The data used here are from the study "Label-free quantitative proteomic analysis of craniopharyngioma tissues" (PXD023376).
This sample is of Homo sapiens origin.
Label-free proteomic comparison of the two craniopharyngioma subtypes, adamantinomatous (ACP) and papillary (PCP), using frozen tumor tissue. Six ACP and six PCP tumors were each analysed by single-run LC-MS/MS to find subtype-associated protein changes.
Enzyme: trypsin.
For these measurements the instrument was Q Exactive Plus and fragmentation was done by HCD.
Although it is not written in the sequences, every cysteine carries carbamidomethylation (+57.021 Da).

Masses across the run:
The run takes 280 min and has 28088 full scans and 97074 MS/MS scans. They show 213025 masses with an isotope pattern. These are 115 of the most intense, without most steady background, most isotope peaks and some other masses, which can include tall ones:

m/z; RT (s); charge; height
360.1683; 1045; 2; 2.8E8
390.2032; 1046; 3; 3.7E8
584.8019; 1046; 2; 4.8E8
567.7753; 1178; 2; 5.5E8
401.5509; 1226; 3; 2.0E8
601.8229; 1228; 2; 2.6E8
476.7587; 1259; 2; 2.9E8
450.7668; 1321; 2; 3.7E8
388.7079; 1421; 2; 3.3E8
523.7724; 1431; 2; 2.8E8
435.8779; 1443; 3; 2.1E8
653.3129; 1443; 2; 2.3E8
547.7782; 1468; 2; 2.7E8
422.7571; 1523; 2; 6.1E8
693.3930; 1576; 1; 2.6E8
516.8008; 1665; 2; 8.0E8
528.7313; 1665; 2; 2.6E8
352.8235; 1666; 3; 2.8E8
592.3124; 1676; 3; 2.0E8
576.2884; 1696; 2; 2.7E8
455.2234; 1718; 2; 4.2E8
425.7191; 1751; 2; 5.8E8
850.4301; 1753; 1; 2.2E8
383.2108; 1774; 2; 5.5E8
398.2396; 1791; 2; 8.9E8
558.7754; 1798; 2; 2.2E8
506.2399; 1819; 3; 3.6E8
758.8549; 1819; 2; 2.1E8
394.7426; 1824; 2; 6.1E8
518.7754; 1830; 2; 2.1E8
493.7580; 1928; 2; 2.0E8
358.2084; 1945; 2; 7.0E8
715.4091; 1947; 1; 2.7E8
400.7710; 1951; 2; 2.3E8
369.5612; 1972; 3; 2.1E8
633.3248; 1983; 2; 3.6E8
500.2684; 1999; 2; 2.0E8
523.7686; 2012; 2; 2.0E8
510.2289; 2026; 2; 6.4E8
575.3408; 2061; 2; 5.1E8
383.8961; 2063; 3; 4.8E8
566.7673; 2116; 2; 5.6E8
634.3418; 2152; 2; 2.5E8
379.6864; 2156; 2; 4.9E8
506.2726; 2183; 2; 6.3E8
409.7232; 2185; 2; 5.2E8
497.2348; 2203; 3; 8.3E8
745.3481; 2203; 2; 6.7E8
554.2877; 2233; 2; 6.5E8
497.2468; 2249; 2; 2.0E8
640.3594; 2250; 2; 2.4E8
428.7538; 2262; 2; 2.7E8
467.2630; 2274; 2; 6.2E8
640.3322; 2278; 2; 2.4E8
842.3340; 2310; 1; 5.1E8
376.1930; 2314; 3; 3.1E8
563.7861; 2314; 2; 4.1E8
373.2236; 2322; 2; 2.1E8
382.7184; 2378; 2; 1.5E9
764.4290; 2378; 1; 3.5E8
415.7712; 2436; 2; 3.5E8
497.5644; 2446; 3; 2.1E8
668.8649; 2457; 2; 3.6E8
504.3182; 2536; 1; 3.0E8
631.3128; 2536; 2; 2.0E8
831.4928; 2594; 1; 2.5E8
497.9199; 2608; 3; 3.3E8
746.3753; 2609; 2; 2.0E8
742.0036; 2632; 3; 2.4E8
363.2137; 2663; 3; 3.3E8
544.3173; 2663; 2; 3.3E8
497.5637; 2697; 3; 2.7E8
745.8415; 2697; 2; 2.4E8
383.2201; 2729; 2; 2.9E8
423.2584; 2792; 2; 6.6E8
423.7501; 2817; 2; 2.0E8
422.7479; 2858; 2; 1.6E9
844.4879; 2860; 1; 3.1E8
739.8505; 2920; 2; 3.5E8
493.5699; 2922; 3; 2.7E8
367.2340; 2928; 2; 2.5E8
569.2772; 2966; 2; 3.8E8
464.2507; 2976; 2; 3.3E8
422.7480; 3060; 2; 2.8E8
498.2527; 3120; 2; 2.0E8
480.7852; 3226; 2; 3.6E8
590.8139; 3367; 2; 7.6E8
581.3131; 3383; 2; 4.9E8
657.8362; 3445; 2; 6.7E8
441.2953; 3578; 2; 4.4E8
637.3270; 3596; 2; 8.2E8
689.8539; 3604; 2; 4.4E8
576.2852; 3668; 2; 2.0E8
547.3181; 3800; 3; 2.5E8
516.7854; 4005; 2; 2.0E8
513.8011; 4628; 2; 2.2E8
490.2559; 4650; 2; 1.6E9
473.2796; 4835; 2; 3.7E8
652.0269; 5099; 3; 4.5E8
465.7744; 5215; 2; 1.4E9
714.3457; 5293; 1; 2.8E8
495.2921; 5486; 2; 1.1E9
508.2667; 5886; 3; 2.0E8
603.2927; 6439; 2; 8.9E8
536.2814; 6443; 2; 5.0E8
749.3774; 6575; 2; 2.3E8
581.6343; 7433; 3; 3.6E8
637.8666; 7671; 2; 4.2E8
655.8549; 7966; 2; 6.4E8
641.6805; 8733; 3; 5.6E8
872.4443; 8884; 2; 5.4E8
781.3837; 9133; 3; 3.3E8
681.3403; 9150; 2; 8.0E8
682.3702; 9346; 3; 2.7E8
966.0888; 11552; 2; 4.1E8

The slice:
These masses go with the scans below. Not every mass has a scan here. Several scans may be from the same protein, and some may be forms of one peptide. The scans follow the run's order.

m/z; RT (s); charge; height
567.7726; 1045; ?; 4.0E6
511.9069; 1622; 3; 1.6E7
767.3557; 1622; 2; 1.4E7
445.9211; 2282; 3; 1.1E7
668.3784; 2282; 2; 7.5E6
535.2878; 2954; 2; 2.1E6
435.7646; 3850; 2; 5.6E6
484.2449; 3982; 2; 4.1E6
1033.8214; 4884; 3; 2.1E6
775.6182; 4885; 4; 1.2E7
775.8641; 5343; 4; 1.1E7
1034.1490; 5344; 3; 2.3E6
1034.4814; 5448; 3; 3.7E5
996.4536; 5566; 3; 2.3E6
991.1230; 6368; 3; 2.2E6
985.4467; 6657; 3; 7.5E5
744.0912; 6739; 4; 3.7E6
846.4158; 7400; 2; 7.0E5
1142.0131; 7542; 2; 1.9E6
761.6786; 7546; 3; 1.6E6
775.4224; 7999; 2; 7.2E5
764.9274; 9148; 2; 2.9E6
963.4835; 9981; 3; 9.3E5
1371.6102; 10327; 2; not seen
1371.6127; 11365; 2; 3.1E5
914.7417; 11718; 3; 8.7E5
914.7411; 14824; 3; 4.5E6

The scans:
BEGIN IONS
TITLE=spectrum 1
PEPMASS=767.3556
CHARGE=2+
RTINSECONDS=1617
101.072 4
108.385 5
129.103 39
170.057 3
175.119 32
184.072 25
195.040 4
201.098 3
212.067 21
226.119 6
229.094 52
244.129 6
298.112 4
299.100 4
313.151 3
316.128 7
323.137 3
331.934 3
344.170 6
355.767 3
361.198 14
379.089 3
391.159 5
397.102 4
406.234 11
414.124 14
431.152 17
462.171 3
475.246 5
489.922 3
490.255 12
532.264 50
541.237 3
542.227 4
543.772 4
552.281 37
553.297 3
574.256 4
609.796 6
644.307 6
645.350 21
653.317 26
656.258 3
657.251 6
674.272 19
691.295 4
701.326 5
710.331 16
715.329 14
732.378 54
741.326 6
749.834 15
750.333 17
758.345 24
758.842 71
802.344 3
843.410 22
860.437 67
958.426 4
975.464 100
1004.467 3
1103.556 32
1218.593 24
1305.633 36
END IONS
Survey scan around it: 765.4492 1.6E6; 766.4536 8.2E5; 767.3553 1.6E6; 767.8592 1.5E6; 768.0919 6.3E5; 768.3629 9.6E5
Explained peaks:
- 175.12: y1 +R
- 361.20: y2 +W
- 475.25: y3 +N
- 532.26: y4 +G
- 645.35: y5 +L
- 732.38: y6 +S
- 860.44: y7 +Q
- 975.46: y8 +D
- 1103.56: y9 +K
- 552.28: y9++
- 1218.59: y10 +D
- 609.80: y10++
- 1305.63: y11 +S
- 653.32: y11++
- 710.33: y12++ +N
- 229.09: b2 +NN
- 316.13: b3 +S
- 431.15: b4 +D
- 674.27: b6 +KD
- 802.34: b7 +Q
- 344.17: y2-NH3
- 843.41: y7-NH3
- 958.43: y8-NH3
- 543.77: y9-NH3++
- 644.31: y11-H2O++
- 701.33: y12-H2O++
- 212.07: b2-NH3
- 298.11: b3-H2O
- 299.10: b3-NH3
- 414.12: b4-NH3
- 541.24: b5-H2O
- 542.23: b5-NH3
- 656.26: b6-H2O
- 657.25: b6-NH3
- 201.10: a2
- 758.35: precursor-H2O++
- 758.84: precursor-NH3++
- 244.13: internal DK
- 101.07: Imm-Q
Suggested sequence: NNSDKDQSLGNWR
Probability correct: 99%
Also possible: n/a
Protein: Lamin-B2 (LMNB2, Q03252)

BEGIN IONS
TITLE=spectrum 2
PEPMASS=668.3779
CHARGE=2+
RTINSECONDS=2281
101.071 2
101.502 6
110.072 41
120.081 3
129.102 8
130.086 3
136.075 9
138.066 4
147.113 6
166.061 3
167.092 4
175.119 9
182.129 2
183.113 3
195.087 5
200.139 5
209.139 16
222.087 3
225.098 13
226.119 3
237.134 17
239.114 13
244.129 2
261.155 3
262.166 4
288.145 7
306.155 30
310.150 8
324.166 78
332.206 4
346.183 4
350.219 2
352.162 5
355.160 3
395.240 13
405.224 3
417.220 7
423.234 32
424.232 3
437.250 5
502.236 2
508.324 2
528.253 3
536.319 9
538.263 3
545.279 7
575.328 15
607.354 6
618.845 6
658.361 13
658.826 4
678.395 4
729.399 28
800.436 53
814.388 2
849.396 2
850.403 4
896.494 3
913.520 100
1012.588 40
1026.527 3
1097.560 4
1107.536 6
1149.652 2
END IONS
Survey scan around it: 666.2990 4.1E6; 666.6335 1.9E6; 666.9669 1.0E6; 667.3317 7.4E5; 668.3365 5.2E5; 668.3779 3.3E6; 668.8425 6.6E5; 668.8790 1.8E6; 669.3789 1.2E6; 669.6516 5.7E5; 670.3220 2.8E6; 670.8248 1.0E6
Explained peaks:
- 175.12: y1 +R
- 346.18: y3 +GN
- 417.22: y4 +A
- 545.28: y5 +Q
- 658.36: y6 +L
- 729.40: y7 +A
- 800.44: y8 +A
- 913.52: y9 +L
- 1012.59: y10 +V
- 1149.65: y11 +H
- 575.33: y11++
- 618.85: y12++ +S
- 324.17: b3 +VSH
- 423.23: b4 +V
- 536.32: b5 +L
- 607.35: b6 +A
- 678.40: b7 +A
- 528.25: y5-NH3
- 896.49: y9-NH3
- 306.16: b3-H2O
- 405.22: b4-H2O
- 395.24: a4
- 508.32: a5
- 209.14: internal HV-CO
- 225.10: internal SH
- 237.13: internal HV
- 350.22: internal HVL
- 437.25: internal SHVL
- 101.07: Imm-Q
- 110.07: Imm-H
Suggested sequence: VSHVLAALQAGNR
Probability correct: 99%
Also possible: n/a
Protein: Talin-1 (TLN1, Q9Y490)

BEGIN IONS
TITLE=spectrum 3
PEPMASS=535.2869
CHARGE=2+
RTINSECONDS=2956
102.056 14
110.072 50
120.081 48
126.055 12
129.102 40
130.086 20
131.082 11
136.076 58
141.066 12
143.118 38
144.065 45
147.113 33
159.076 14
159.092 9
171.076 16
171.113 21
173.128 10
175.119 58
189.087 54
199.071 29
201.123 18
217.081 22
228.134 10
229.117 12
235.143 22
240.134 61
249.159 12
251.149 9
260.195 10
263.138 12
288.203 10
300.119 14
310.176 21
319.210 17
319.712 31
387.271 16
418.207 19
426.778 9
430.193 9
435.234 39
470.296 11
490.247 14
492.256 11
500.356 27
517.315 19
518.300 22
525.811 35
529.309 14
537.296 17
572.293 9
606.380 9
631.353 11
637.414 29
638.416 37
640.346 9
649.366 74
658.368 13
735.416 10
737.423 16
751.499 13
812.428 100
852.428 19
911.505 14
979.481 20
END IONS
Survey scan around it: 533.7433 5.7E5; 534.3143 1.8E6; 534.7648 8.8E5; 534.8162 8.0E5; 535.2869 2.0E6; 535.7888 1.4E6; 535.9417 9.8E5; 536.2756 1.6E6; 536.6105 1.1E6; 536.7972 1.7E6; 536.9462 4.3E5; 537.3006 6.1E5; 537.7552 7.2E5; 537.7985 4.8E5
Explained peaks:
- 175.12: y1 +R
- 435.23: y3 +PY
- 649.37: y5 +LT
- 812.43: y6 +Y
- 911.51: y7 +V
- 159.08: b2 +GT
- 418.21: y3-NH3
- 631.35: y5-H2O
- 141.07: b2-H2O
- 240.13: b3-H2O
- 131.08: a2
- 136.08: Imm-Y
Suggested sequence: GTVYLTPYR
Probability correct: 99%
Also possible: n/a
Protein: WW domain-binding protein 2 (WBP2, Q969T9)

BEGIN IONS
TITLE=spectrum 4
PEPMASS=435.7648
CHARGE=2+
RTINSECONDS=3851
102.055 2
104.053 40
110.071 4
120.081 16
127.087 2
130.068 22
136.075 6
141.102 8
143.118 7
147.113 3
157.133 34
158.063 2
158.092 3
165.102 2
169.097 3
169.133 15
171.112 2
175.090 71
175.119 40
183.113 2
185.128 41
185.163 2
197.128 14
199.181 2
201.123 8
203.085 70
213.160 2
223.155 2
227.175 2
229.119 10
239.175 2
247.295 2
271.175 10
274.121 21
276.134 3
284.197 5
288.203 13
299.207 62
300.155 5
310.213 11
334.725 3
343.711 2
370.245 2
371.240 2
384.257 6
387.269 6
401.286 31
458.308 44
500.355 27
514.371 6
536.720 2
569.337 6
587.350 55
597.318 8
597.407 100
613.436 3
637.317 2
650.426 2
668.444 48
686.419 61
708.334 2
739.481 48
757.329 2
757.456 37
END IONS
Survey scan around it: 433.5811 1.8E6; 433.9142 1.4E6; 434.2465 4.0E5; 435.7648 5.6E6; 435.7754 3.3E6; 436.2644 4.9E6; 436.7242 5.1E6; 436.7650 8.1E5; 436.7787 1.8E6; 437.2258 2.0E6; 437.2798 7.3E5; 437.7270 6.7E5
Explained peaks:
- 175.12: y1 +R
- 288.20: y2 +L
- 401.29: y3 +L
- 500.36: y4 +V
- 597.41: y5 +P
- 299.21: y5++
- 668.44: y6 +A
- 334.73: y6++
- 739.48: y7 +A
- 370.25: y7++
- 203.09: b2 +MA
- 274.12: b3 +A
- 158.09: y1-NH3
- 271.18: y2-NH3
- 384.26: y3-NH3
- 175.09: a2
- 141.10: internal AP-CO
- 169.10: internal AP
- 169.13: internal PV-CO
- 185.16: internal VL-CO
- 197.13: internal PV
- 199.18: internal LL-CO
- 213.16: internal VL
- 227.18: internal LL
- 310.21: internal PVL
- 104.05: Imm-M
Suggested sequence: MAAPVLLR
Probability correct: 99%
Also possible: n/a
Protein: Vitamin K epoxide reductase complex subunit 1-like protein 1 (VKORC1L1, Q8N0U8)

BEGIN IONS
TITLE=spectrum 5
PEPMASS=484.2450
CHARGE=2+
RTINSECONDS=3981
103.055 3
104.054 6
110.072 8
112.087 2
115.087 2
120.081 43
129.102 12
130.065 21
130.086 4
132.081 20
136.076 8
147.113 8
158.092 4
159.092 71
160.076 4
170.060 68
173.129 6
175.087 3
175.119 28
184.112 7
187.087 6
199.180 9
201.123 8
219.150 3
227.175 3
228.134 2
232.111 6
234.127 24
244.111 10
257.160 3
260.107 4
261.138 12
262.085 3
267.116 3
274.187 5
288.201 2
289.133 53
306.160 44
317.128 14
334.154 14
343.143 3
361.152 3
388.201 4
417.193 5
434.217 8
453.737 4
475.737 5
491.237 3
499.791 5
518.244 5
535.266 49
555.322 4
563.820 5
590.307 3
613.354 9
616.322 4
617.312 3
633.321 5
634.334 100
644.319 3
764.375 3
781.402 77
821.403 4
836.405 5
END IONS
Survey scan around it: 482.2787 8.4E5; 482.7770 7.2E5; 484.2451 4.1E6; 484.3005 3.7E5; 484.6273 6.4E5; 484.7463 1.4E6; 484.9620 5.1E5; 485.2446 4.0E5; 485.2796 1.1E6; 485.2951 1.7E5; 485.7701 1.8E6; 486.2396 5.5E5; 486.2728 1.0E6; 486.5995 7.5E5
Explained peaks:
- 175.12: y1 +R
- 274.19: y2 +V
- 434.22: y3 +C
- 535.27: y4 +T
- 634.33: y5 +V
- 781.40: y6 +F
- 334.15: b2 +WF
- 158.09: y1-NH3
- 257.16: y2-NH3
- 417.19: y3-NH3
- 518.24: y4-NH3
- 616.32: y5-H2O
- 617.31: y5-NH3
- 764.38: y6-NH3
- 306.16: a2
- 173.13: internal VT-CO
- 201.12: internal VT
- 232.11: internal CV-CO
- 260.11: internal CV
- 262.09: internal TC
- 343.14: internal VTC-H2O
- 361.15: internal VTC
- 112.09: Imm-R-NH3
- 120.08: Imm-F
- 159.09: Imm-W
Suggested sequence: WFVTCVR
Probability correct: 99%
Also possible: n/a
Protein: Valine--tRNA ligase (VARS1, P26640)

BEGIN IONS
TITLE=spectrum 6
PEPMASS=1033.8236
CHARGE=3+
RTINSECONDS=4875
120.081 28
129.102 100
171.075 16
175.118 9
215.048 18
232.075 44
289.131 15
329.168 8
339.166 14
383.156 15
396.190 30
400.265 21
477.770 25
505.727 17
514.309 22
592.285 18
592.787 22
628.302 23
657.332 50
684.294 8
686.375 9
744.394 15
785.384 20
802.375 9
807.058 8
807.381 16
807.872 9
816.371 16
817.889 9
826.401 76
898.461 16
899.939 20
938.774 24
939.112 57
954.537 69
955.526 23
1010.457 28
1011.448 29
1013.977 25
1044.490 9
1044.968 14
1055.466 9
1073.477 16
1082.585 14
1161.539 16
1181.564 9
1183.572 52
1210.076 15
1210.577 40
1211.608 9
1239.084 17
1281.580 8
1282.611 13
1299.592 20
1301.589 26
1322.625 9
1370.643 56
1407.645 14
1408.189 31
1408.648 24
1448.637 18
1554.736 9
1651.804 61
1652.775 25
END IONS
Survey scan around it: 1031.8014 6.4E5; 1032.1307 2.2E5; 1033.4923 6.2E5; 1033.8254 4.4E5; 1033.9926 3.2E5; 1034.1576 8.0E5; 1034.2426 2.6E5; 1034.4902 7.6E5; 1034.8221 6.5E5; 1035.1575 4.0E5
Explained peaks:
- 400.27: y3 +PRK
- 514.31: y4 +N
- 744.39: y6 +TE
- 954.54: y8 +PL
- 477.77: y8++
- 1082.59: y9 +Q
- 1554.74: y14
- 1651.80: y15 +P
- 826.40: y15++
- 899.94: y16++ +F
- 1013.98: y18++ +PM
- 1370.64: y25++
- 232.08: b2 +AC
- 1073.48: b10
- 1301.59: b12 +PM
- 1448.64: b13 +F
- 129.10: y1-H2O
- 817.89: y15-NH3++
- 1055.47: b10-H2O
- 120.08: Imm-F
Suggested sequence: ACKPDLSAETPMFPGNGDEQPLTENPRK
Probability correct: 90%
Also possible: n/a
Protein: Pro-opiomelanocortin (POMC, P01189)

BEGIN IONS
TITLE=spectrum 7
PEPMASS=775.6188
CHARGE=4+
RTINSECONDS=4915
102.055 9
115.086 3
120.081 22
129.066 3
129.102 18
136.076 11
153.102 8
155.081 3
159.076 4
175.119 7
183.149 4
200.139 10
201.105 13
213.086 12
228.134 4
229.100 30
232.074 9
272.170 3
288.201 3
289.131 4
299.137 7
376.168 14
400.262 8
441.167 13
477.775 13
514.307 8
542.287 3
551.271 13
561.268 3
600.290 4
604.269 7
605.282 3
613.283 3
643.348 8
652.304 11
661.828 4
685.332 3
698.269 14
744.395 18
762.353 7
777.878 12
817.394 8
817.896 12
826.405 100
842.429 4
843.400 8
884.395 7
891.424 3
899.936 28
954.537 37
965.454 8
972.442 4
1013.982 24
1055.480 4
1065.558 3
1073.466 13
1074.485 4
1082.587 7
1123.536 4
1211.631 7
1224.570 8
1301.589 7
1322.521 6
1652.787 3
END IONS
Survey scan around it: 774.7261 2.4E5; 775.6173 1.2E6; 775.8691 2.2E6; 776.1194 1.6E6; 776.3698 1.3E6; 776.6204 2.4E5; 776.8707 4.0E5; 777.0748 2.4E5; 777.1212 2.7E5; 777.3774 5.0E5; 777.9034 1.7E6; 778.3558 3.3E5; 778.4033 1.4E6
The same neutral mass as scan 6, at another charge. The peaks in common include that scan's y4, y6, y8, y8++, y9, y15++, y16++ and y18++.
Explained peaks:
- 400.26: y3 +PRK
- 514.31: y4 +N
- 643.35: y5 +E
- 744.40: y6 +T
- 954.54: y8 +PL
- 477.78: y8++
- 1082.59: y9 +Q
- 1211.63: y10 +E
- 777.88: y14++
- 826.41: y15++ +P
- 551.27: y15+++
- 899.94: y16++ +F
- 600.29: y16+++
- 965.45: y17++ +M
- 1013.98: y18++ +P
- 232.07: b2 +AC
- 685.33: b6
- 843.40: b8 +SA
- 972.44: b9 +E
- 1301.59: b12 +TPM
- 1073.47: b20++
- 129.10: y1-H2O
- 1065.56: y9-NH3
- 817.39: y15-H2O++
- 817.90: y15-NH3++
- 891.42: y16-NH3++
- 1055.48: b10-H2O
- 155.08: internal PG
- 159.08: internal SA
- 201.11: internal PM-CO
- 213.09: internal PD
- 229.10: internal PM
- 289.13: internal CK
- 376.17: internal PMF
- 613.28: internal PDLSAE
- 102.06: Imm-E
- 120.08: Imm-F
Suggested sequence: ACKPDLSAETPMFPGNGDEQPLTENPRK
Probability correct: 99%
Also possible: n/a
Protein: Pro-opiomelanocortin (POMC, P01189)

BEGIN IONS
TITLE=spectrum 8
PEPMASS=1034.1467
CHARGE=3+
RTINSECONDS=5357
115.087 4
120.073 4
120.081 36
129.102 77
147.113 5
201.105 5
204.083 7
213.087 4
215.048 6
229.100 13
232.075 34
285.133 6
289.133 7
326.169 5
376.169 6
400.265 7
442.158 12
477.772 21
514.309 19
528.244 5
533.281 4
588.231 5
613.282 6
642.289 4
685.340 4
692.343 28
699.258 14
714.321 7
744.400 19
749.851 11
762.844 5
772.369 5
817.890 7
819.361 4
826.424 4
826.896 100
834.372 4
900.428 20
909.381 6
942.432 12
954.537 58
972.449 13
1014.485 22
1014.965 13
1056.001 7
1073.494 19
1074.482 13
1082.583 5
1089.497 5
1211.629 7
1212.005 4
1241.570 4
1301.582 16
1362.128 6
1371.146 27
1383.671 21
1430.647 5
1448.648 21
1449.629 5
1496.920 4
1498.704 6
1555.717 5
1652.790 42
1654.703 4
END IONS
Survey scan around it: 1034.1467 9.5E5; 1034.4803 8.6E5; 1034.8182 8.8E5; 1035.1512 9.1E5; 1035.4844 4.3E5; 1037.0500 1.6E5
Relative to scan 6, this peptide measures about 0.97 Da heavier. The peaks in common include that scan's b12, b13, y3, y4, y6, y8, y8++ and y9. Shifted by that mass, divided by the ion's charge: that scan's y14 to 1555.72, y15 to 1652.79, y15++ to 826.90, y16++ to 900.43, y25++ to 1371.15.
Explained peaks:
- 147.11: y1 +K
- 400.27: y3 +PR
- 514.31: y4 +N
- 744.40: y6 +TE
- 954.54: y8 +PL
- 477.77: y8++
- 1082.58: y9 +Q
- 1211.63: y10 +E
- 1383.67: y12 +GD
- 692.34: y12++
- 1498.70: y13 +N(deam)
- 749.85: y13++
- 1555.72: y14 +G
- 1652.79: y15 +P
- 826.90: y15++
- 900.43: y16++ +F
- 1014.49: y18++ +PM
- 1371.15: y25++
- 232.08: b2 +AC
- 685.34: b6
- 772.37: b7 +S
- 972.45: b9 +AE
- 1073.49: b10 +T
- 1301.58: b12 +PM
- 1448.65: b13 +F
- 129.10: y1-H2O
- 533.28: y9-NH3++
- 817.89: y15-H2O++
- 1056.00: y19-H2O++
- 1362.13: y25-H2O++
- 528.24: b10-H2O++
- 642.29: b12-H2O++
- 1430.65: b13-H2O
- 204.08: a2
- 201.11: internal PM-CO
- 213.09: internal PD
- 229.10: internal PM
- 289.13: internal CK
- 326.17: internal PDL
- 376.17: internal PMF
- 442.16: internal PGN(deam)GD
- 613.28: internal PDLSAE
- 120.08: Imm-F
Suggested sequence: ACKPDLSAETPMFPGN(deam)GDEQPLTENPRK
Probability correct: 99%
Also possible: n/a
Protein: Pro-opiomelanocortin (POMC, P01189)

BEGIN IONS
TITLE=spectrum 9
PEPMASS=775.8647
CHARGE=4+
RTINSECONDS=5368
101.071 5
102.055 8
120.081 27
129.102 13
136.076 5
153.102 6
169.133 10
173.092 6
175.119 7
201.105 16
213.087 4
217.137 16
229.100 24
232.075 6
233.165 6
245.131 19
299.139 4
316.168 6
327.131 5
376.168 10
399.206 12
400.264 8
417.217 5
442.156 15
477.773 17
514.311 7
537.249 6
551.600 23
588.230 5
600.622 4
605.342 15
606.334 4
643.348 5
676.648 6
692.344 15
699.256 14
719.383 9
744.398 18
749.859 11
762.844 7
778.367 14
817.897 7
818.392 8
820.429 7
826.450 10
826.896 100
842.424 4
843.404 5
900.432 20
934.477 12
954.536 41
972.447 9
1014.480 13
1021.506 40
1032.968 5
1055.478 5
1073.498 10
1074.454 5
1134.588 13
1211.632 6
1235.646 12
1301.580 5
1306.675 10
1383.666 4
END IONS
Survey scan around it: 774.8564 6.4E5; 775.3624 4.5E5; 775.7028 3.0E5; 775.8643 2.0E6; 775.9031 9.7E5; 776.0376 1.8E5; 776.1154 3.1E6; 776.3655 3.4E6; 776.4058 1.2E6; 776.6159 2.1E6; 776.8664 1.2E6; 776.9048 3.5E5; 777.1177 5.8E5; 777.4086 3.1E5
The same neutral mass as scan 8, at another charge and at about the same time. The peaks in common include that scan's y8++, y10, y12, y12++, y13++, y15++, y16++ and y18++.
Explained peaks:
- 400.26: y3 +PRK
- 514.31: y4 +N
- 643.35: y5 +E
- 744.40: y6 +T
- 954.54: y8 +PL
- 477.77: y8++
- 1211.63: y10 +EQ
- 606.33: y10++
- 1383.67: y12 +GD
- 692.34: y12++
- 749.86: y13++ +N(deam)
- 778.37: y14++ +G
- 826.90: y15++ +P
- 551.60: y15+++
- 900.43: y16++ +F
- 600.62: y16+++
- 1014.48: y18++ +PM
- 676.65: y18+++
- 232.08: b2 +AC
- 843.40: b8
- 972.45: b9 +E
- 1073.50: b10 +T
- 537.25: b10++
- 1301.58: b12 +PM
- 129.10: y1-H2O
- 817.90: y15-H2O++
- 818.39: y15-NH3++
- 1055.48: b10-H2O
- 201.11: internal PM-CO
- 213.09: internal PD
- 229.10: internal PM
- 327.13: internal PGN(deam)G
- 376.17: internal PMF
- 442.16: internal PGN(deam)GD
- 101.07: Imm-Q
- 102.06: Imm-E
- 120.08: Imm-F
Suggested sequence: ACKPDLSAETPMFPGN(deam)GDEQPLTENPRK
Probability correct: 99%
Also possible: n/a
Protein: Pro-opiomelanocortin (POMC, P01189)

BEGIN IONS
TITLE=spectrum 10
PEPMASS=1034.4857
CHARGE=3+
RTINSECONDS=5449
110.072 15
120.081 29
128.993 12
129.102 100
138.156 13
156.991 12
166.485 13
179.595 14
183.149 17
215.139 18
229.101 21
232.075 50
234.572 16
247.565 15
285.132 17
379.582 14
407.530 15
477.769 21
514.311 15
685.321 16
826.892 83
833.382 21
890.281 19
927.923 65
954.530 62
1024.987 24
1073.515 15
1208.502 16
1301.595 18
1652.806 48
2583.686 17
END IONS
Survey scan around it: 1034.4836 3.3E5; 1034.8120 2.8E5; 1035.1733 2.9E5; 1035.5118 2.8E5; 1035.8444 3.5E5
Explained peaks:
- 514.31: y4
- 954.53: y8
- 477.77: y8++
- 1652.81: y15
- 826.89: y15++
- 232.08: b2 +AC
- 685.32: b6
- 1301.60: b12
- 129.10: y1-H2O
- 215.14: internal LT
- 229.10: internal PM
- 120.08: Imm-F
Suggested sequence: ACKPDLSAETPMFPGN(deam)GDEQPLTENPRK picked at isotope +1
Probability correct: 50%
Also possible: ACKPDLSAETPMFPGNGDEQ(deam)PLTENPRK picked at isotope +1 (5%)
Protein: Pro-opiomelanocortin (POMC, P01189), if the peptide is right

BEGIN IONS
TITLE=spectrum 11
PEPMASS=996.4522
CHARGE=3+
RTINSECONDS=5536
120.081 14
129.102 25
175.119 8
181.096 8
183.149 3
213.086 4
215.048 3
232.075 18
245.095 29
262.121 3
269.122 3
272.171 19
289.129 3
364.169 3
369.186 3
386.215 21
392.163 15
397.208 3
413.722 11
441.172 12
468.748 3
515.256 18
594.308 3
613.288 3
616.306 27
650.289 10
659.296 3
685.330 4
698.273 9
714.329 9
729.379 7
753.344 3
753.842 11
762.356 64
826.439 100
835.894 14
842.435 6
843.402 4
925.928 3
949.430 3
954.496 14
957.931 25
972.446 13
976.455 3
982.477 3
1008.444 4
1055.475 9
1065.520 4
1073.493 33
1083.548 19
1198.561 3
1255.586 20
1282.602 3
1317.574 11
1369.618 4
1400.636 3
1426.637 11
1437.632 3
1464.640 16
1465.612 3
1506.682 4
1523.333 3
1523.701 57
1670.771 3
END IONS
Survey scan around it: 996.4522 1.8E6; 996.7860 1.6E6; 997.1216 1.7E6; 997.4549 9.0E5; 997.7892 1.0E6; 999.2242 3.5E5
Compared with scan 7, this peptide measures about 112.11 Da lighter. Shared peaks include that scan's b2, b6, b8 and b9. Moved by the same mass, divided by the ion's charge: scan 7's y18++ to 957.93 (y17++ here).
Explained peaks:
- 175.12: y1 +R
- 272.17: y2 +P
- 386.22: y3 +N
- 515.26: y4 +E
- 616.31: y5 +T
- 729.38: y6 +L
- 826.44: y7 +P
- 413.72: y7++
- 954.50: y8 +Q
- 1083.55: y9 +E
- 1198.56: y10 +D
- 1255.59: y11 +G
- 1369.62: y12 +N
- 1426.64: y13 +G
- 1523.70: y14 +P
- 762.36: y14++
- 1670.77: y15 +F
- 835.89: y15++
- 957.93: y17++ +PM(ox)
- 1008.44: y18++ +T
- 232.08: b2 +AC
- 685.33: b6
- 843.40: b8 +SA
- 972.45: b9 +E
- 1073.49: b10 +T
- 1317.57: b12 +PM(ox)
- 659.30: b12++
- 1464.64: b13 +F
- 369.19: y3-NH3
- 468.75: y8-H2O++
- 1065.52: y9-H2O
- 1506.68: y14-NH3
- 753.34: y14-H2O++
- 753.84: y14-NH3++
- 925.93: y17-CH4SO++
- 949.43: y17-NH3++
- 976.46: y18-CH4SO++
- 1055.48: b10-H2O
- 650.29: b12-H2O++
- 213.09: internal PD
- 245.10: internal PM(ox)
- 269.12: internal PGN
- 392.16: internal PM(ox)F
- 441.17: internal PGNGD
- 120.08: Imm-F
Suggested sequence: ACKPDLSAETPM(ox)FPGNGDEQPLTENPR
Probability correct: 99%
Also possible: n/a
Protein: Pro-opiomelanocortin (POMC, P01189)

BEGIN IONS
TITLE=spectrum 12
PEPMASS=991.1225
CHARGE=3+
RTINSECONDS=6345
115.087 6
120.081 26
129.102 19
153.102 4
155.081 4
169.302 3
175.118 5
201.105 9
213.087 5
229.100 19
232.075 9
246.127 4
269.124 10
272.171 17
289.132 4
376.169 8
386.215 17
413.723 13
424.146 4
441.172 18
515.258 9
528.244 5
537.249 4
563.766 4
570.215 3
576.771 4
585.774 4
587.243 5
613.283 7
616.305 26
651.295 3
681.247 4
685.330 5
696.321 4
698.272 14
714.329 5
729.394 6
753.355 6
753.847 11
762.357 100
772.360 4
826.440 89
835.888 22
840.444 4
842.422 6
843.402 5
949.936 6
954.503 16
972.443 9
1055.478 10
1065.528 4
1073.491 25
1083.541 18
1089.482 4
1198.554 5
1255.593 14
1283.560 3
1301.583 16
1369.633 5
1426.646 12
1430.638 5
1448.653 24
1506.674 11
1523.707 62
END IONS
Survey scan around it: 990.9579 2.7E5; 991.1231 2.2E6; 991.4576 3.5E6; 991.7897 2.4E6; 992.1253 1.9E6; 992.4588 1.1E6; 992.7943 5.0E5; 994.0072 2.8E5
Against scan 11, this peptide measures about 15.99 Da lighter. Shared peaks include that scan's y8, y9, y11, y12, y13, y14, y14++ and y15++. Shifted by that mass, divided by the ion's charge: scan 11's b12 to 1301.58, b12++ to 651.30, b13 to 1448.65, y17++ to 949.94.
Explained peaks:
- 175.12: y1 +R
- 272.17: y2 +P
- 386.22: y3 +N
- 515.26: y4 +E
- 616.31: y5 +T
- 729.39: y6 +L
- 826.44: y7 +P
- 413.72: y7++
- 954.50: y8 +Q
- 1083.54: y9 +E
- 1255.59: y11 +GD
- 1369.63: y12 +N
- 1426.65: y13 +G
- 1523.71: y14 +P
- 762.36: y14++
- 835.89: y15++ +F
- 949.94: y17++ +PM
- 232.08: b2 +AC
- 685.33: b6
- 772.36: b7 +S
- 843.40: b8 +A
- 972.44: b9 +E
- 1073.49: b10 +T
- 537.25: b10++
- 585.77: b11++ +P
- 1301.58: b12 +M
- 651.30: b12++
- 1448.65: b13 +F
- 1065.53: y9-H2O
- 1506.67: y14-NH3
- 753.36: y14-H2O++
- 753.85: y14-NH3++
- 1055.48: b10-H2O
- 528.24: b10-H2O++
- 576.77: b11-H2O++
- 1430.64: b13-H2O
- 155.08: internal PG
- 201.11: internal PM-CO
- 213.09: internal PD
- 229.10: internal PM
- 269.12: internal PGN
- 289.13: internal CK
- 376.17: internal PMF
- 441.17: internal PGNGD
- 570.22: internal PGNGDE
- 613.28: internal PDLSAE
- 120.08: Imm-F
Suggested sequence: ACKPDLSAETPMFPGNGDEQPLTENPR
Probability correct: 99%
Also possible: n/a
Protein: Pro-opiomelanocortin (POMC, P01189)

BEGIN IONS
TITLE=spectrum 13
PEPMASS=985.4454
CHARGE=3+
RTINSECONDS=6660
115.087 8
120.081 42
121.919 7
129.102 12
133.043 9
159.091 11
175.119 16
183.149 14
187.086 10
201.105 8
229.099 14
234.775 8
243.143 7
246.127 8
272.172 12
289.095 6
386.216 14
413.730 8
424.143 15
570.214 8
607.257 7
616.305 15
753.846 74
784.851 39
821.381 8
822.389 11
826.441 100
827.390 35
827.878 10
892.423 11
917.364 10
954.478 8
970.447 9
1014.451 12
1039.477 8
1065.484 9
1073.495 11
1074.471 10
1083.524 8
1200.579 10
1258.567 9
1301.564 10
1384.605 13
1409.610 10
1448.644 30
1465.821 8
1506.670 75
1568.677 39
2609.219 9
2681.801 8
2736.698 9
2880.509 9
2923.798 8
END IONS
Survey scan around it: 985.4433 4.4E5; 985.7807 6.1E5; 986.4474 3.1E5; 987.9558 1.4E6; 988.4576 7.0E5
Explained peaks:
- 175.12: y1 +R
- 272.17: y2 +P
- 386.22: y3 +N
- 616.31: y5 +TE
- 826.44: y7 +PL
- 413.73: y7++
- 1083.52: y9 +EQ
- 1409.61: y13
- 1506.67: y14 +P
- 753.85: y14++
- 827.39: y15++ +F
- 1073.50: b10
- 1301.56: b12 +PM
- 1448.64: b13 +F
- 201.11: internal PM-CO
- 229.10: internal PM
- 424.14: internal PGN(-nh3)GD
- 120.08: Imm-F
- 133.04: Imm-C(cam)
Suggested sequence: ACKPDLSAETPMFPGN(-nh3)GDEQPLTENPR
Probability correct: 35%
Also possible: n/a
Protein: Pro-opiomelanocortin (POMC, P01189), if the peptide is right

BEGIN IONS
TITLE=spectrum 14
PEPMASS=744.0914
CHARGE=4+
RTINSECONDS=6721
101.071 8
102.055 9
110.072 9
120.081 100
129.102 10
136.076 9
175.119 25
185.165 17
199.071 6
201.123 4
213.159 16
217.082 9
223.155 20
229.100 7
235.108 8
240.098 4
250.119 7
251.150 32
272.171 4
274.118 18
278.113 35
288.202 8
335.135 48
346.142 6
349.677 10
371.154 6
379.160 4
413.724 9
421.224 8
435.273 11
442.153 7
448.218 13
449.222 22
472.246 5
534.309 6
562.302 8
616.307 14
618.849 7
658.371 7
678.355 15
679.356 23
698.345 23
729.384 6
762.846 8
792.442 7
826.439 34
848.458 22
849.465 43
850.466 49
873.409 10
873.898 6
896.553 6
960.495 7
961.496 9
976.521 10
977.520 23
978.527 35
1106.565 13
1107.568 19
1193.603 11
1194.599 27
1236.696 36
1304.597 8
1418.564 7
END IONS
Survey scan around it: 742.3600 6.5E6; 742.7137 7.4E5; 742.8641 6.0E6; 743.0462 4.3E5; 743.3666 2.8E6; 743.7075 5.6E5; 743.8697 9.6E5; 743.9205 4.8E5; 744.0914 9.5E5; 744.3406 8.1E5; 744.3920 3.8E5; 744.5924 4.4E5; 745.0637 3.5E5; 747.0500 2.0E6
Explained peaks:
- 175.12: y1 +R
- 272.17: y2 +P
- 616.31: y5 +TEN
- 729.38: y6 +L
- 826.44: y7 +P
- 413.72: y7++
- 762.85: y14++
- 278.11: b5-NH3++
- 442.15: internal PGN(deam)GD
- 101.07: Imm-Q
- 102.06: Imm-E
- 120.08: Imm-F
Suggested sequence: ACKPDLSAETPMFPGN(deam)GDEQPLTENPR picked at isotope +1
Probability correct: 55%
Also possible: n/a
Protein: Pro-opiomelanocortin (POMC, P01189), if the peptide is right

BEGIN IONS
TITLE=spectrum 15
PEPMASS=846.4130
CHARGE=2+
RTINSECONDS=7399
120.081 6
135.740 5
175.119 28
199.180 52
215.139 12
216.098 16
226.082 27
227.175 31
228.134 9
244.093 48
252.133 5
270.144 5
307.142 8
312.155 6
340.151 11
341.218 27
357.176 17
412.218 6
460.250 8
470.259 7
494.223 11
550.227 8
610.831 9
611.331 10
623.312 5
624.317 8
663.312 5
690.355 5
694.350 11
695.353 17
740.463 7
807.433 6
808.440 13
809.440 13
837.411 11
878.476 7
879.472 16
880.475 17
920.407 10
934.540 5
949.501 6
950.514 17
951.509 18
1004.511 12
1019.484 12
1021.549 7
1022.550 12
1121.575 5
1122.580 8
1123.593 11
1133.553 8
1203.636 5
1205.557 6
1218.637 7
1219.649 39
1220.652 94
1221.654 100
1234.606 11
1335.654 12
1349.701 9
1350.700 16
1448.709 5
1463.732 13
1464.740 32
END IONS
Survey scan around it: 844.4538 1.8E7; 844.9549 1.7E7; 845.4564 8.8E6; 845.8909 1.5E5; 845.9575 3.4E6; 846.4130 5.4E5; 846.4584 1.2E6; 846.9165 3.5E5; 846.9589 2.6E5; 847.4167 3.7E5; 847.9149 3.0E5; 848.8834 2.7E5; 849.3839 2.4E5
Explained peaks:
- 175.12: y1 +R
- 690.36: y5
- 1004.51: y8 +SNL
- 1133.55: y9 +E
- 1234.61: y10 +T
- 1335.65: y11 +T
- 244.09: b2 +QD
- 357.18: b3 +L
- 226.08: b2-H2O
- 340.15: b3-NH3
- 216.10: a2
- 837.41: precursor-H2O++
- 341.22: internal NLL
- 470.26: internal NLLE
Suggested sequence: QDLTTESNLLECIR
Probability correct: 99%
Also possible: n/a
Protein: Pro-opiomelanocortin (POMC, P01189)

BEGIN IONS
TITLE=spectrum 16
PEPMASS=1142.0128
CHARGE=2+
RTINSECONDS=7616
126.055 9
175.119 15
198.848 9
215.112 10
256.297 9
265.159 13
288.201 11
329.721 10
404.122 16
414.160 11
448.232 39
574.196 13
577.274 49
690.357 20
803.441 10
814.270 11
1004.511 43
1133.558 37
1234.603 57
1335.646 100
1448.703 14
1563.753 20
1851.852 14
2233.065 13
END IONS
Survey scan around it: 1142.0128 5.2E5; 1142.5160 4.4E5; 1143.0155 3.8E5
Compared with scan 15, this peptide measures about 591.20 Da heavier. Recurring here: scan 15's y1, y5, y8, y9, y10 and y11.
Explained peaks:
- 175.12: y1 +R
- 288.20: y2 +I
- 448.23: y3 +C
- 577.27: y4 +E
- 690.36: y5 +L
- 803.44: y6 +L
- 1004.51: y8 +SN
- 1133.56: y9 +E
- 1234.60: y10 +T
- 1335.65: y11 +T
- 1563.75: y13 +DL
- 1851.85: y15 +CQ
- 414.16: b4-H2O
- 574.20: b5-H2O
- 404.12: internal CQD
Suggested sequence: ESSQCQDLTTESNLLECIR
Probability correct: 99%
Also possible: n/a
Protein: Pro-opiomelanocortin (POMC, P01189)

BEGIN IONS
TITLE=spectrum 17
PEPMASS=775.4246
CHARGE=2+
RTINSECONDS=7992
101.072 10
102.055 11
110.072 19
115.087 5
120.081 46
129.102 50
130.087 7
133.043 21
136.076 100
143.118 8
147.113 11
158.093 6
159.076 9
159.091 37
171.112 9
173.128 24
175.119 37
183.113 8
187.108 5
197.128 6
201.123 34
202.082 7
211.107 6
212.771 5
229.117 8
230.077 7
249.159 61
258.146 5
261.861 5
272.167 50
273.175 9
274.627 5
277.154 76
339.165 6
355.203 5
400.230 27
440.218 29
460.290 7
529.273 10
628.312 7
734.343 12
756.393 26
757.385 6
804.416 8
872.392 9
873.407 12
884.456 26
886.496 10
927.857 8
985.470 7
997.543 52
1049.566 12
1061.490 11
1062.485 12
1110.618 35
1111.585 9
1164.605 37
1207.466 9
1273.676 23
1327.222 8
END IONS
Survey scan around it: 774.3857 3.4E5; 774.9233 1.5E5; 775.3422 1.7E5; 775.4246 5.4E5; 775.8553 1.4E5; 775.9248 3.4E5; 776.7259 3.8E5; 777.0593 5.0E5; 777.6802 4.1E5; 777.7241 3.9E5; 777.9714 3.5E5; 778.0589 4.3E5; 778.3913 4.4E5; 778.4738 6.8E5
Explained peaks:
- 175.12: y1 +R
- 400.23: y4 +GPA
- 529.27: y5 +E
- 756.39: y7 +NL
- 884.46: y8 +Q
- 997.54: y9 +I
- 1110.62: y10 +I
- 1273.68: y11 +Y
- 277.15: b2 +YL
- 440.22: b3 +Y
- 158.09: y1-NH3
- 249.16: a2
- 101.07: Imm-Q
- 102.06: Imm-E
- 136.08: Imm-Y
Suggested sequence: YLYIIQNLEGPAR
Probability correct: 99%
Also possible: n/a
Protein: Solute carrier family 2, facilitated glucose transporter member 4 (SLC2A4, P14672)

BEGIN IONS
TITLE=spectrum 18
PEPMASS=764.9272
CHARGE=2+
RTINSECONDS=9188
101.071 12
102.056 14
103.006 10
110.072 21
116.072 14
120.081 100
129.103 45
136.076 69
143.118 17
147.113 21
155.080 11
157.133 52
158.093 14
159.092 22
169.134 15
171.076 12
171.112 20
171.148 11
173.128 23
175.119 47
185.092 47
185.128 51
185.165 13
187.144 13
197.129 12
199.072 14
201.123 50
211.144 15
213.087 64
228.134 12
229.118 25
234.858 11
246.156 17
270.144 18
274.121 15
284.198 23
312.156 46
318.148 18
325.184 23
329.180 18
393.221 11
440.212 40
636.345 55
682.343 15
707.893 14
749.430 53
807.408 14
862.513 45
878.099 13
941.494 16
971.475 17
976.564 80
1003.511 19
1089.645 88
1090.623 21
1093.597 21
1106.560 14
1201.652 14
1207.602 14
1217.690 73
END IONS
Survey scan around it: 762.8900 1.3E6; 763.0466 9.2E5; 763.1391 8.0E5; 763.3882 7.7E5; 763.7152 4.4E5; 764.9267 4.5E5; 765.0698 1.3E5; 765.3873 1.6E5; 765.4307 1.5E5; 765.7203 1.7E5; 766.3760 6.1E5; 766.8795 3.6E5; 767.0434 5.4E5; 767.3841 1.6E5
Explained peaks:
- 175.12: y1 +R
- 246.16: y2 +A
- 636.35: y5 +YVQ
- 749.43: y6 +L
- 862.51: y7 +L
- 976.56: y8 +N
- 1089.65: y9 +L
- 1217.69: y10 +Q
- 213.09: b2 +DP
- 312.16: b3 +V
- 440.21: b4 +Q
- 158.09: y1-NH3
- 185.09: a2
- 169.13: internal PV-CO
- 197.13: internal PV
- 228.13: internal VQ
- 325.18: internal PVQ
- 101.07: Imm-Q
- 136.08: Imm-Y
Suggested sequence: DPVQLNLLYVQAR
Probability correct: 99%
Also possible: n/a
Protein: Talin-1 (TLN1, Q9Y490) (or a close relative)

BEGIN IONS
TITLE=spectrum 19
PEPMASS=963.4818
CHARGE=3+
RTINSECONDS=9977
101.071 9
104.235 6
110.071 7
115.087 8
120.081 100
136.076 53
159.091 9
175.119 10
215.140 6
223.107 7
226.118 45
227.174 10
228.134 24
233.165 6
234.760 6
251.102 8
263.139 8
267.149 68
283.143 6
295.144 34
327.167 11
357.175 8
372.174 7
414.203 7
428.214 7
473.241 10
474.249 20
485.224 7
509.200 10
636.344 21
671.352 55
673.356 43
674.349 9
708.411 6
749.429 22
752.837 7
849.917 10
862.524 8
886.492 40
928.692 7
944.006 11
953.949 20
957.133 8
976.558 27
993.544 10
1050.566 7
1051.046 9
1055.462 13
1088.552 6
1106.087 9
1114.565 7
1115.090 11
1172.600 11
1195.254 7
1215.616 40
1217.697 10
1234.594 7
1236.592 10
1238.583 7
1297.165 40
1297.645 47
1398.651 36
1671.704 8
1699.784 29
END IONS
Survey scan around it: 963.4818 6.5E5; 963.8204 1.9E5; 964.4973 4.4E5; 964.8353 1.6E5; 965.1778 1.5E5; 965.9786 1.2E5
Explained peaks:
- 175.12: y1 +R
- 636.34: y5
- 749.43: y6 +L
- 862.52: y7 +L
- 976.56: y8 +N
- 1217.70: y10 +QL
- 886.49: y15++
- 944.01: y16++ +D
- 993.54: y17++ +V
- 1050.57: y18++ +N
- 1215.62: y21++ +SDQ
- 1297.17: y22++ +Y
- 295.14: b2 +FF
- 1106.09: y19-NH3++
- 267.15: a2
- 957.13: precursor-H2O+++
- 223.11: internal YS-CO
- 227.17: internal LL
- 228.13: internal VQ
- 251.10: internal YS
- 263.14: internal YV
- 101.07: Imm-Q
- 120.08: Imm-F
- 136.08: Imm-Y
Suggested sequence: FFYSDQNVDSRDPVQLNLLYVQAR picked at isotope +1
Probability correct: 45%
Also possible: FFYSDQN(deam)VDSRDPVQLNLLYVQAR (35%); FFYSDQ(deam)NVDSRDPVQLNLLYVQAR (10%)
Protein: Talin-1 (TLN1, Q9Y490) (or a close relative)

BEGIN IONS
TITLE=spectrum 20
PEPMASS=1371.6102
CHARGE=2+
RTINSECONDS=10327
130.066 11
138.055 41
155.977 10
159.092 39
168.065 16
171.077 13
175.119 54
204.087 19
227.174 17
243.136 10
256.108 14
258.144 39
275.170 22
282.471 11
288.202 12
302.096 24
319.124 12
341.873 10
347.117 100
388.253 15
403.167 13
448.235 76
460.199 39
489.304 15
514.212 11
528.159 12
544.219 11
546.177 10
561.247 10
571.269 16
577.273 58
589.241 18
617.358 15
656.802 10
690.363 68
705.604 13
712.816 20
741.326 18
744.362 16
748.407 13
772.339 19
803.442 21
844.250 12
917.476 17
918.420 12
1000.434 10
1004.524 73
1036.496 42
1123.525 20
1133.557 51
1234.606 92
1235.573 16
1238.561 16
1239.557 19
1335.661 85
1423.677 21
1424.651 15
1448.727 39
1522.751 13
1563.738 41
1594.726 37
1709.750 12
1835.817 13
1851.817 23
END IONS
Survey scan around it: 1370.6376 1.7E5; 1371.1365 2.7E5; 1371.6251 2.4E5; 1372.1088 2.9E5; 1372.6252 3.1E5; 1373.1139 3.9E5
Against scan 16, the neutral mass is about 459.19 Da heavier. The peaks in common include that scan's y4, y5, y6, y8, y9, y10, y11 and y13.
Explained peaks:
- 175.12: y1 +R
- 288.20: y2 +I
- 448.24: y3 +C
- 577.27: y4 +E
- 690.36: y5 +L
- 803.44: y6 +L
- 917.48: y7 +N
- 1004.52: y8 +S
- 1133.56: y9 +E
- 1234.61: y10 +T
- 1335.66: y11 +T
- 1448.73: y12 +L
- 1563.74: y13 +D
- 347.12: b2 +WC
- 460.20: b3 +L
- 589.24: b4 +E
- 319.12: a2
- 561.25: a4
- 227.17: internal LL
- 159.09: Imm-W
Suggested sequence: WCLESSQCQDLTTESNLLECIR
Probability correct: 99%
Also possible: n/a
Protein: Pro-opiomelanocortin (POMC, P01189)

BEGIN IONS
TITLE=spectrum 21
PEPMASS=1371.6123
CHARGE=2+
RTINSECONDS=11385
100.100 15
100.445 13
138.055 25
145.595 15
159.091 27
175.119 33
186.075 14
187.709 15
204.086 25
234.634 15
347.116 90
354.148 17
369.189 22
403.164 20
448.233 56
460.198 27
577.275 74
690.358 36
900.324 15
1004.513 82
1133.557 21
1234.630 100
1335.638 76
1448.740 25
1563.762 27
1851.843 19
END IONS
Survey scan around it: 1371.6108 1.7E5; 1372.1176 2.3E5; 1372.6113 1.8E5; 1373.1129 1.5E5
The same precursor as scan 20, but 18 min later. Recurring here: scan 20's y3, y4, y5, y8, y9, y11, y12 and y13.
Explained peaks:
- 175.12: y1 +R
- 448.23: y3 +CI
- 577.28: y4 +E
- 690.36: y5 +L
- 1004.51: y8 +SNL
- 1133.56: y9 +E
- 1335.64: y11 +TT
- 1448.74: y12 +L
- 1563.76: y13 +D
- 1851.84: y15 +CQ
- 347.12: b2 +WC
- 460.20: b3 +L
- 403.16: internal CLE
- 159.09: Imm-W
Suggested sequence: WCLESSQCQDLTTESNLLECIR
Probability correct: 99%
Also possible: n/a
Protein: Pro-opiomelanocortin (POMC, P01189)

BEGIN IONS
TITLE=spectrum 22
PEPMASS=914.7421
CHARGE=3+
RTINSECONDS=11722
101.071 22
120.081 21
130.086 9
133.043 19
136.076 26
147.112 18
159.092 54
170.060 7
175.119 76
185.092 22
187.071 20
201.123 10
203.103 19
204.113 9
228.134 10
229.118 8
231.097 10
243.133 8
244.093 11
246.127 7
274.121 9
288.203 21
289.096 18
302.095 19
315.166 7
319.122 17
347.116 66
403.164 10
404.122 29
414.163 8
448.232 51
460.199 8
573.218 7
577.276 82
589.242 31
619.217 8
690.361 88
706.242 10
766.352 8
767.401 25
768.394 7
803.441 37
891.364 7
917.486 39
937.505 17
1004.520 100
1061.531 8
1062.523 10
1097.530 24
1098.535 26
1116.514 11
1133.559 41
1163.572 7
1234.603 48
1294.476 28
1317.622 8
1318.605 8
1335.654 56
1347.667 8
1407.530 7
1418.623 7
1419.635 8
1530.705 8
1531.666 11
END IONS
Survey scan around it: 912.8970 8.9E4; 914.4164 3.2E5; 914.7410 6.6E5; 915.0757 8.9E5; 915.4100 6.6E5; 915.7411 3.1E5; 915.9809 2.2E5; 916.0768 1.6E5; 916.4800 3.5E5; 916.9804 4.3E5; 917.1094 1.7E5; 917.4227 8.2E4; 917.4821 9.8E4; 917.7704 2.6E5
Same neutral mass as scan 20, in a different charge state, but 23 min later. Recurring here: that scan's y4, y5, y6, y7, y8, y9, y10 and y11.
Explained peaks:
- 175.12: y1 +R
- 288.20: y2 +I
- 448.23: y3 +C
- 577.28: y4 +E
- 690.36: y5 +L
- 803.44: y6 +L
- 917.49: y7 +N
- 1004.52: y8 +S
- 1133.56: y9 +E
- 1234.60: y10 +T
- 1335.65: y11 +T
- 347.12: b2 +WC
- 460.20: b3 +L
- 589.24: b4 +E
- 891.36: b7 +SSQ
- 1294.48: b10 +CQD
- 319.12: a2
- 185.09: internal TT-H2O
- 201.12: internal DL-CO
- 203.10: internal TT
- 228.13: internal NL
- 229.12: internal DL
- 231.10: internal TE
- 243.13: internal LE
- 244.09: internal QD
- 246.13: internal CL-CO
- 274.12: internal CL
- 289.10: internal QC
- 315.17: internal SNL
- 403.16: internal CLE
- 404.12: internal CQD
- 101.07: Imm-Q
- 133.04: Imm-C(cam)
- 159.09: Imm-W
Suggested sequence: WCLESSQCQDLTTESNLLECIR
Probability correct: 99%
Also possible: n/a
Protein: Pro-opiomelanocortin (POMC, P01189)

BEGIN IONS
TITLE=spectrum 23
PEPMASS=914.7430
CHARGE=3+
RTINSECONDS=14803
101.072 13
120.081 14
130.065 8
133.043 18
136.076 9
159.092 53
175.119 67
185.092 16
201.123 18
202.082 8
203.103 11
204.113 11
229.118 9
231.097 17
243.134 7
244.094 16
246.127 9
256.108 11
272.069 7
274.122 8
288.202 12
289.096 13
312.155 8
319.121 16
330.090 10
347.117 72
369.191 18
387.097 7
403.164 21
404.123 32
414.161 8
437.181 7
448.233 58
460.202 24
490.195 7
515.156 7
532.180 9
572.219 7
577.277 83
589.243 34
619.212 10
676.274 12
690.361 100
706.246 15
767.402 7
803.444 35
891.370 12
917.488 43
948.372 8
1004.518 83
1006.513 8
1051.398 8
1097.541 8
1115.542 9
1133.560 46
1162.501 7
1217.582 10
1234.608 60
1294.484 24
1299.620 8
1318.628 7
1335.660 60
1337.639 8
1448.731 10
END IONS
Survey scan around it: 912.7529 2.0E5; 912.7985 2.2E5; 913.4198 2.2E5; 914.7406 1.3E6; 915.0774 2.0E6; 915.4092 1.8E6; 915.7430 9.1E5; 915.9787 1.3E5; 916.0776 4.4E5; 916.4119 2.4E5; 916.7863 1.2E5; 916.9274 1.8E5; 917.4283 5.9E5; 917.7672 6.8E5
The same neutral mass as scan 20, at another charge, but 75 min later. Shared peaks include that scan's y5, y6, y7, y8, y9, y10, y11 and y12.
Explained peaks:
- 175.12: y1 +R
- 288.20: y2 +I
- 448.23: y3 +C
- 577.28: y4 +E
- 690.36: y5 +L
- 803.44: y6 +L
- 917.49: y7 +N
- 1004.52: y8 +S
- 1133.56: y9 +E
- 1234.61: y10 +T
- 1335.66: y11 +T
- 1448.73: y12 +L
- 347.12: b2 +WC
- 460.20: b3 +L
- 589.24: b4 +E
- 676.27: b5 +S
- 891.37: b7 +SQ
- 1051.40: b8 +C
- 1294.48: b10 +QD
- 1115.54: y9-H2O
- 1217.58: y10-NH3
- 1318.63: y11-NH3
- 319.12: a2
- 185.09: internal TT-H2O
- 201.12: internal DL-CO
- 202.08: internal SN
- 203.10: internal TT
- 229.12: internal DL
- 231.10: internal TE
- 243.13: internal LE
- 244.09: internal QD
- 246.13: internal CL-CO
- 274.12: internal CL
- 289.10: internal QC
- 403.16: internal CLE
- 404.12: internal CQD
- 490.20: internal CLES
- 532.18: internal QCQD
- 101.07: Imm-Q
- 133.04: Imm-C(cam)
- 159.09: Imm-W
Suggested sequence: WCLESSQCQDLTTESNLLECIR
Probability correct: 99%
Also possible: n/a
Protein: Pro-opiomelanocortin (POMC, P01189)

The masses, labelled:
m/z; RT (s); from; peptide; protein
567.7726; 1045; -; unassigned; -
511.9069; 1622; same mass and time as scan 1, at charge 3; NNSDKDQSLGNWR; LMNB2
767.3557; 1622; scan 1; NNSDKDQSLGNWR; LMNB2
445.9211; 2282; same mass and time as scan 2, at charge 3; VSHVLAALQAGNR; TLN1
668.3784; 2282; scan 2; VSHVLAALQAGNR; TLN1
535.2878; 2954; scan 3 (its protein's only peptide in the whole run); GTVYLTPYR; WBP2 (rests on one peptide)
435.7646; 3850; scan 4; MAAPVLLR; VKORC1L1
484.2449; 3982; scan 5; WFVTCVR; VARS1
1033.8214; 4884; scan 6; ACKPDLSAETPMFPGNGDEQPLTENPRK; POMC
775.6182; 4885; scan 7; ACKPDLSAETPMFPGNGDEQPLTENPRK; POMC
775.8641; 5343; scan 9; ACKPDLSAETPMFPGN(deam)GDEQPLTENPRK; POMC
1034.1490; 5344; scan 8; ACKPDLSAETPMFPGN(deam)GDEQPLTENPRK; POMC
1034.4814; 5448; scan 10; ACKPDLSAETPMFPGN(deam)GDEQPLTENPRK picked at isotope +1 (uncertain); POMC, if the peptide is right
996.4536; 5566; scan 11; ACKPDLSAETPM(ox)FPGNGDEQPLTENPR; POMC
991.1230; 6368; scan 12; ACKPDLSAETPMFPGNGDEQPLTENPR; POMC
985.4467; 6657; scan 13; ACKPDLSAETPMFPGN(-nh3)GDEQPLTENPR (only a guess); POMC, if the peptide is right
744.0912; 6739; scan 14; ACKPDLSAETPMFPGN(deam)GDEQPLTENPR picked at isotope +1 (uncertain); POMC, if the peptide is right
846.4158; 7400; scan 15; QDLTTESNLLECIR; POMC
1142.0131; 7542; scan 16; ESSQCQDLTTESNLLECIR; POMC
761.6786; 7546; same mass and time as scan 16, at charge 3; ESSQCQDLTTESNLLECIR; POMC
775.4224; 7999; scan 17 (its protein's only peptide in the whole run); YLYIIQNLEGPAR; SLC2A4 (rests on one peptide)
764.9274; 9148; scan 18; DPVQLNLLYVQAR; TLN1 (or a close relative)
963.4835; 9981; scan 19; FFYSDQNVDSRDPVQLNLLYVQAR picked at isotope +1 (modification uncertain); TLN1 (or a close relative)
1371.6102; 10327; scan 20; WCLESSQCQDLTTESNLLECIR; POMC
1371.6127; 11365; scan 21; WCLESSQCQDLTTESNLLECIR; POMC
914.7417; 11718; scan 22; WCLESSQCQDLTTESNLLECIR; POMC
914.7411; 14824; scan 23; WCLESSQCQDLTTESNLLECIR; POMC

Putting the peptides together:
- Scans 2, 18 and 19: 3 peptides of Talin-1 (TLN1, Q9Y490). These scans cover residues 197-220 and 1961-1973 of its 2541 residues. 2 of the peptides could also come from a close relative.
- Scans 6, 7, 8, 9, 11, 12, 15, 16, 20, 21, 22 and 23: 5 peptides of Pro-opiomelanocortin (POMC, P01189). These scans cover residues 27-76 of its 267 residues. Scans 10, 13 and 14 may belong here too.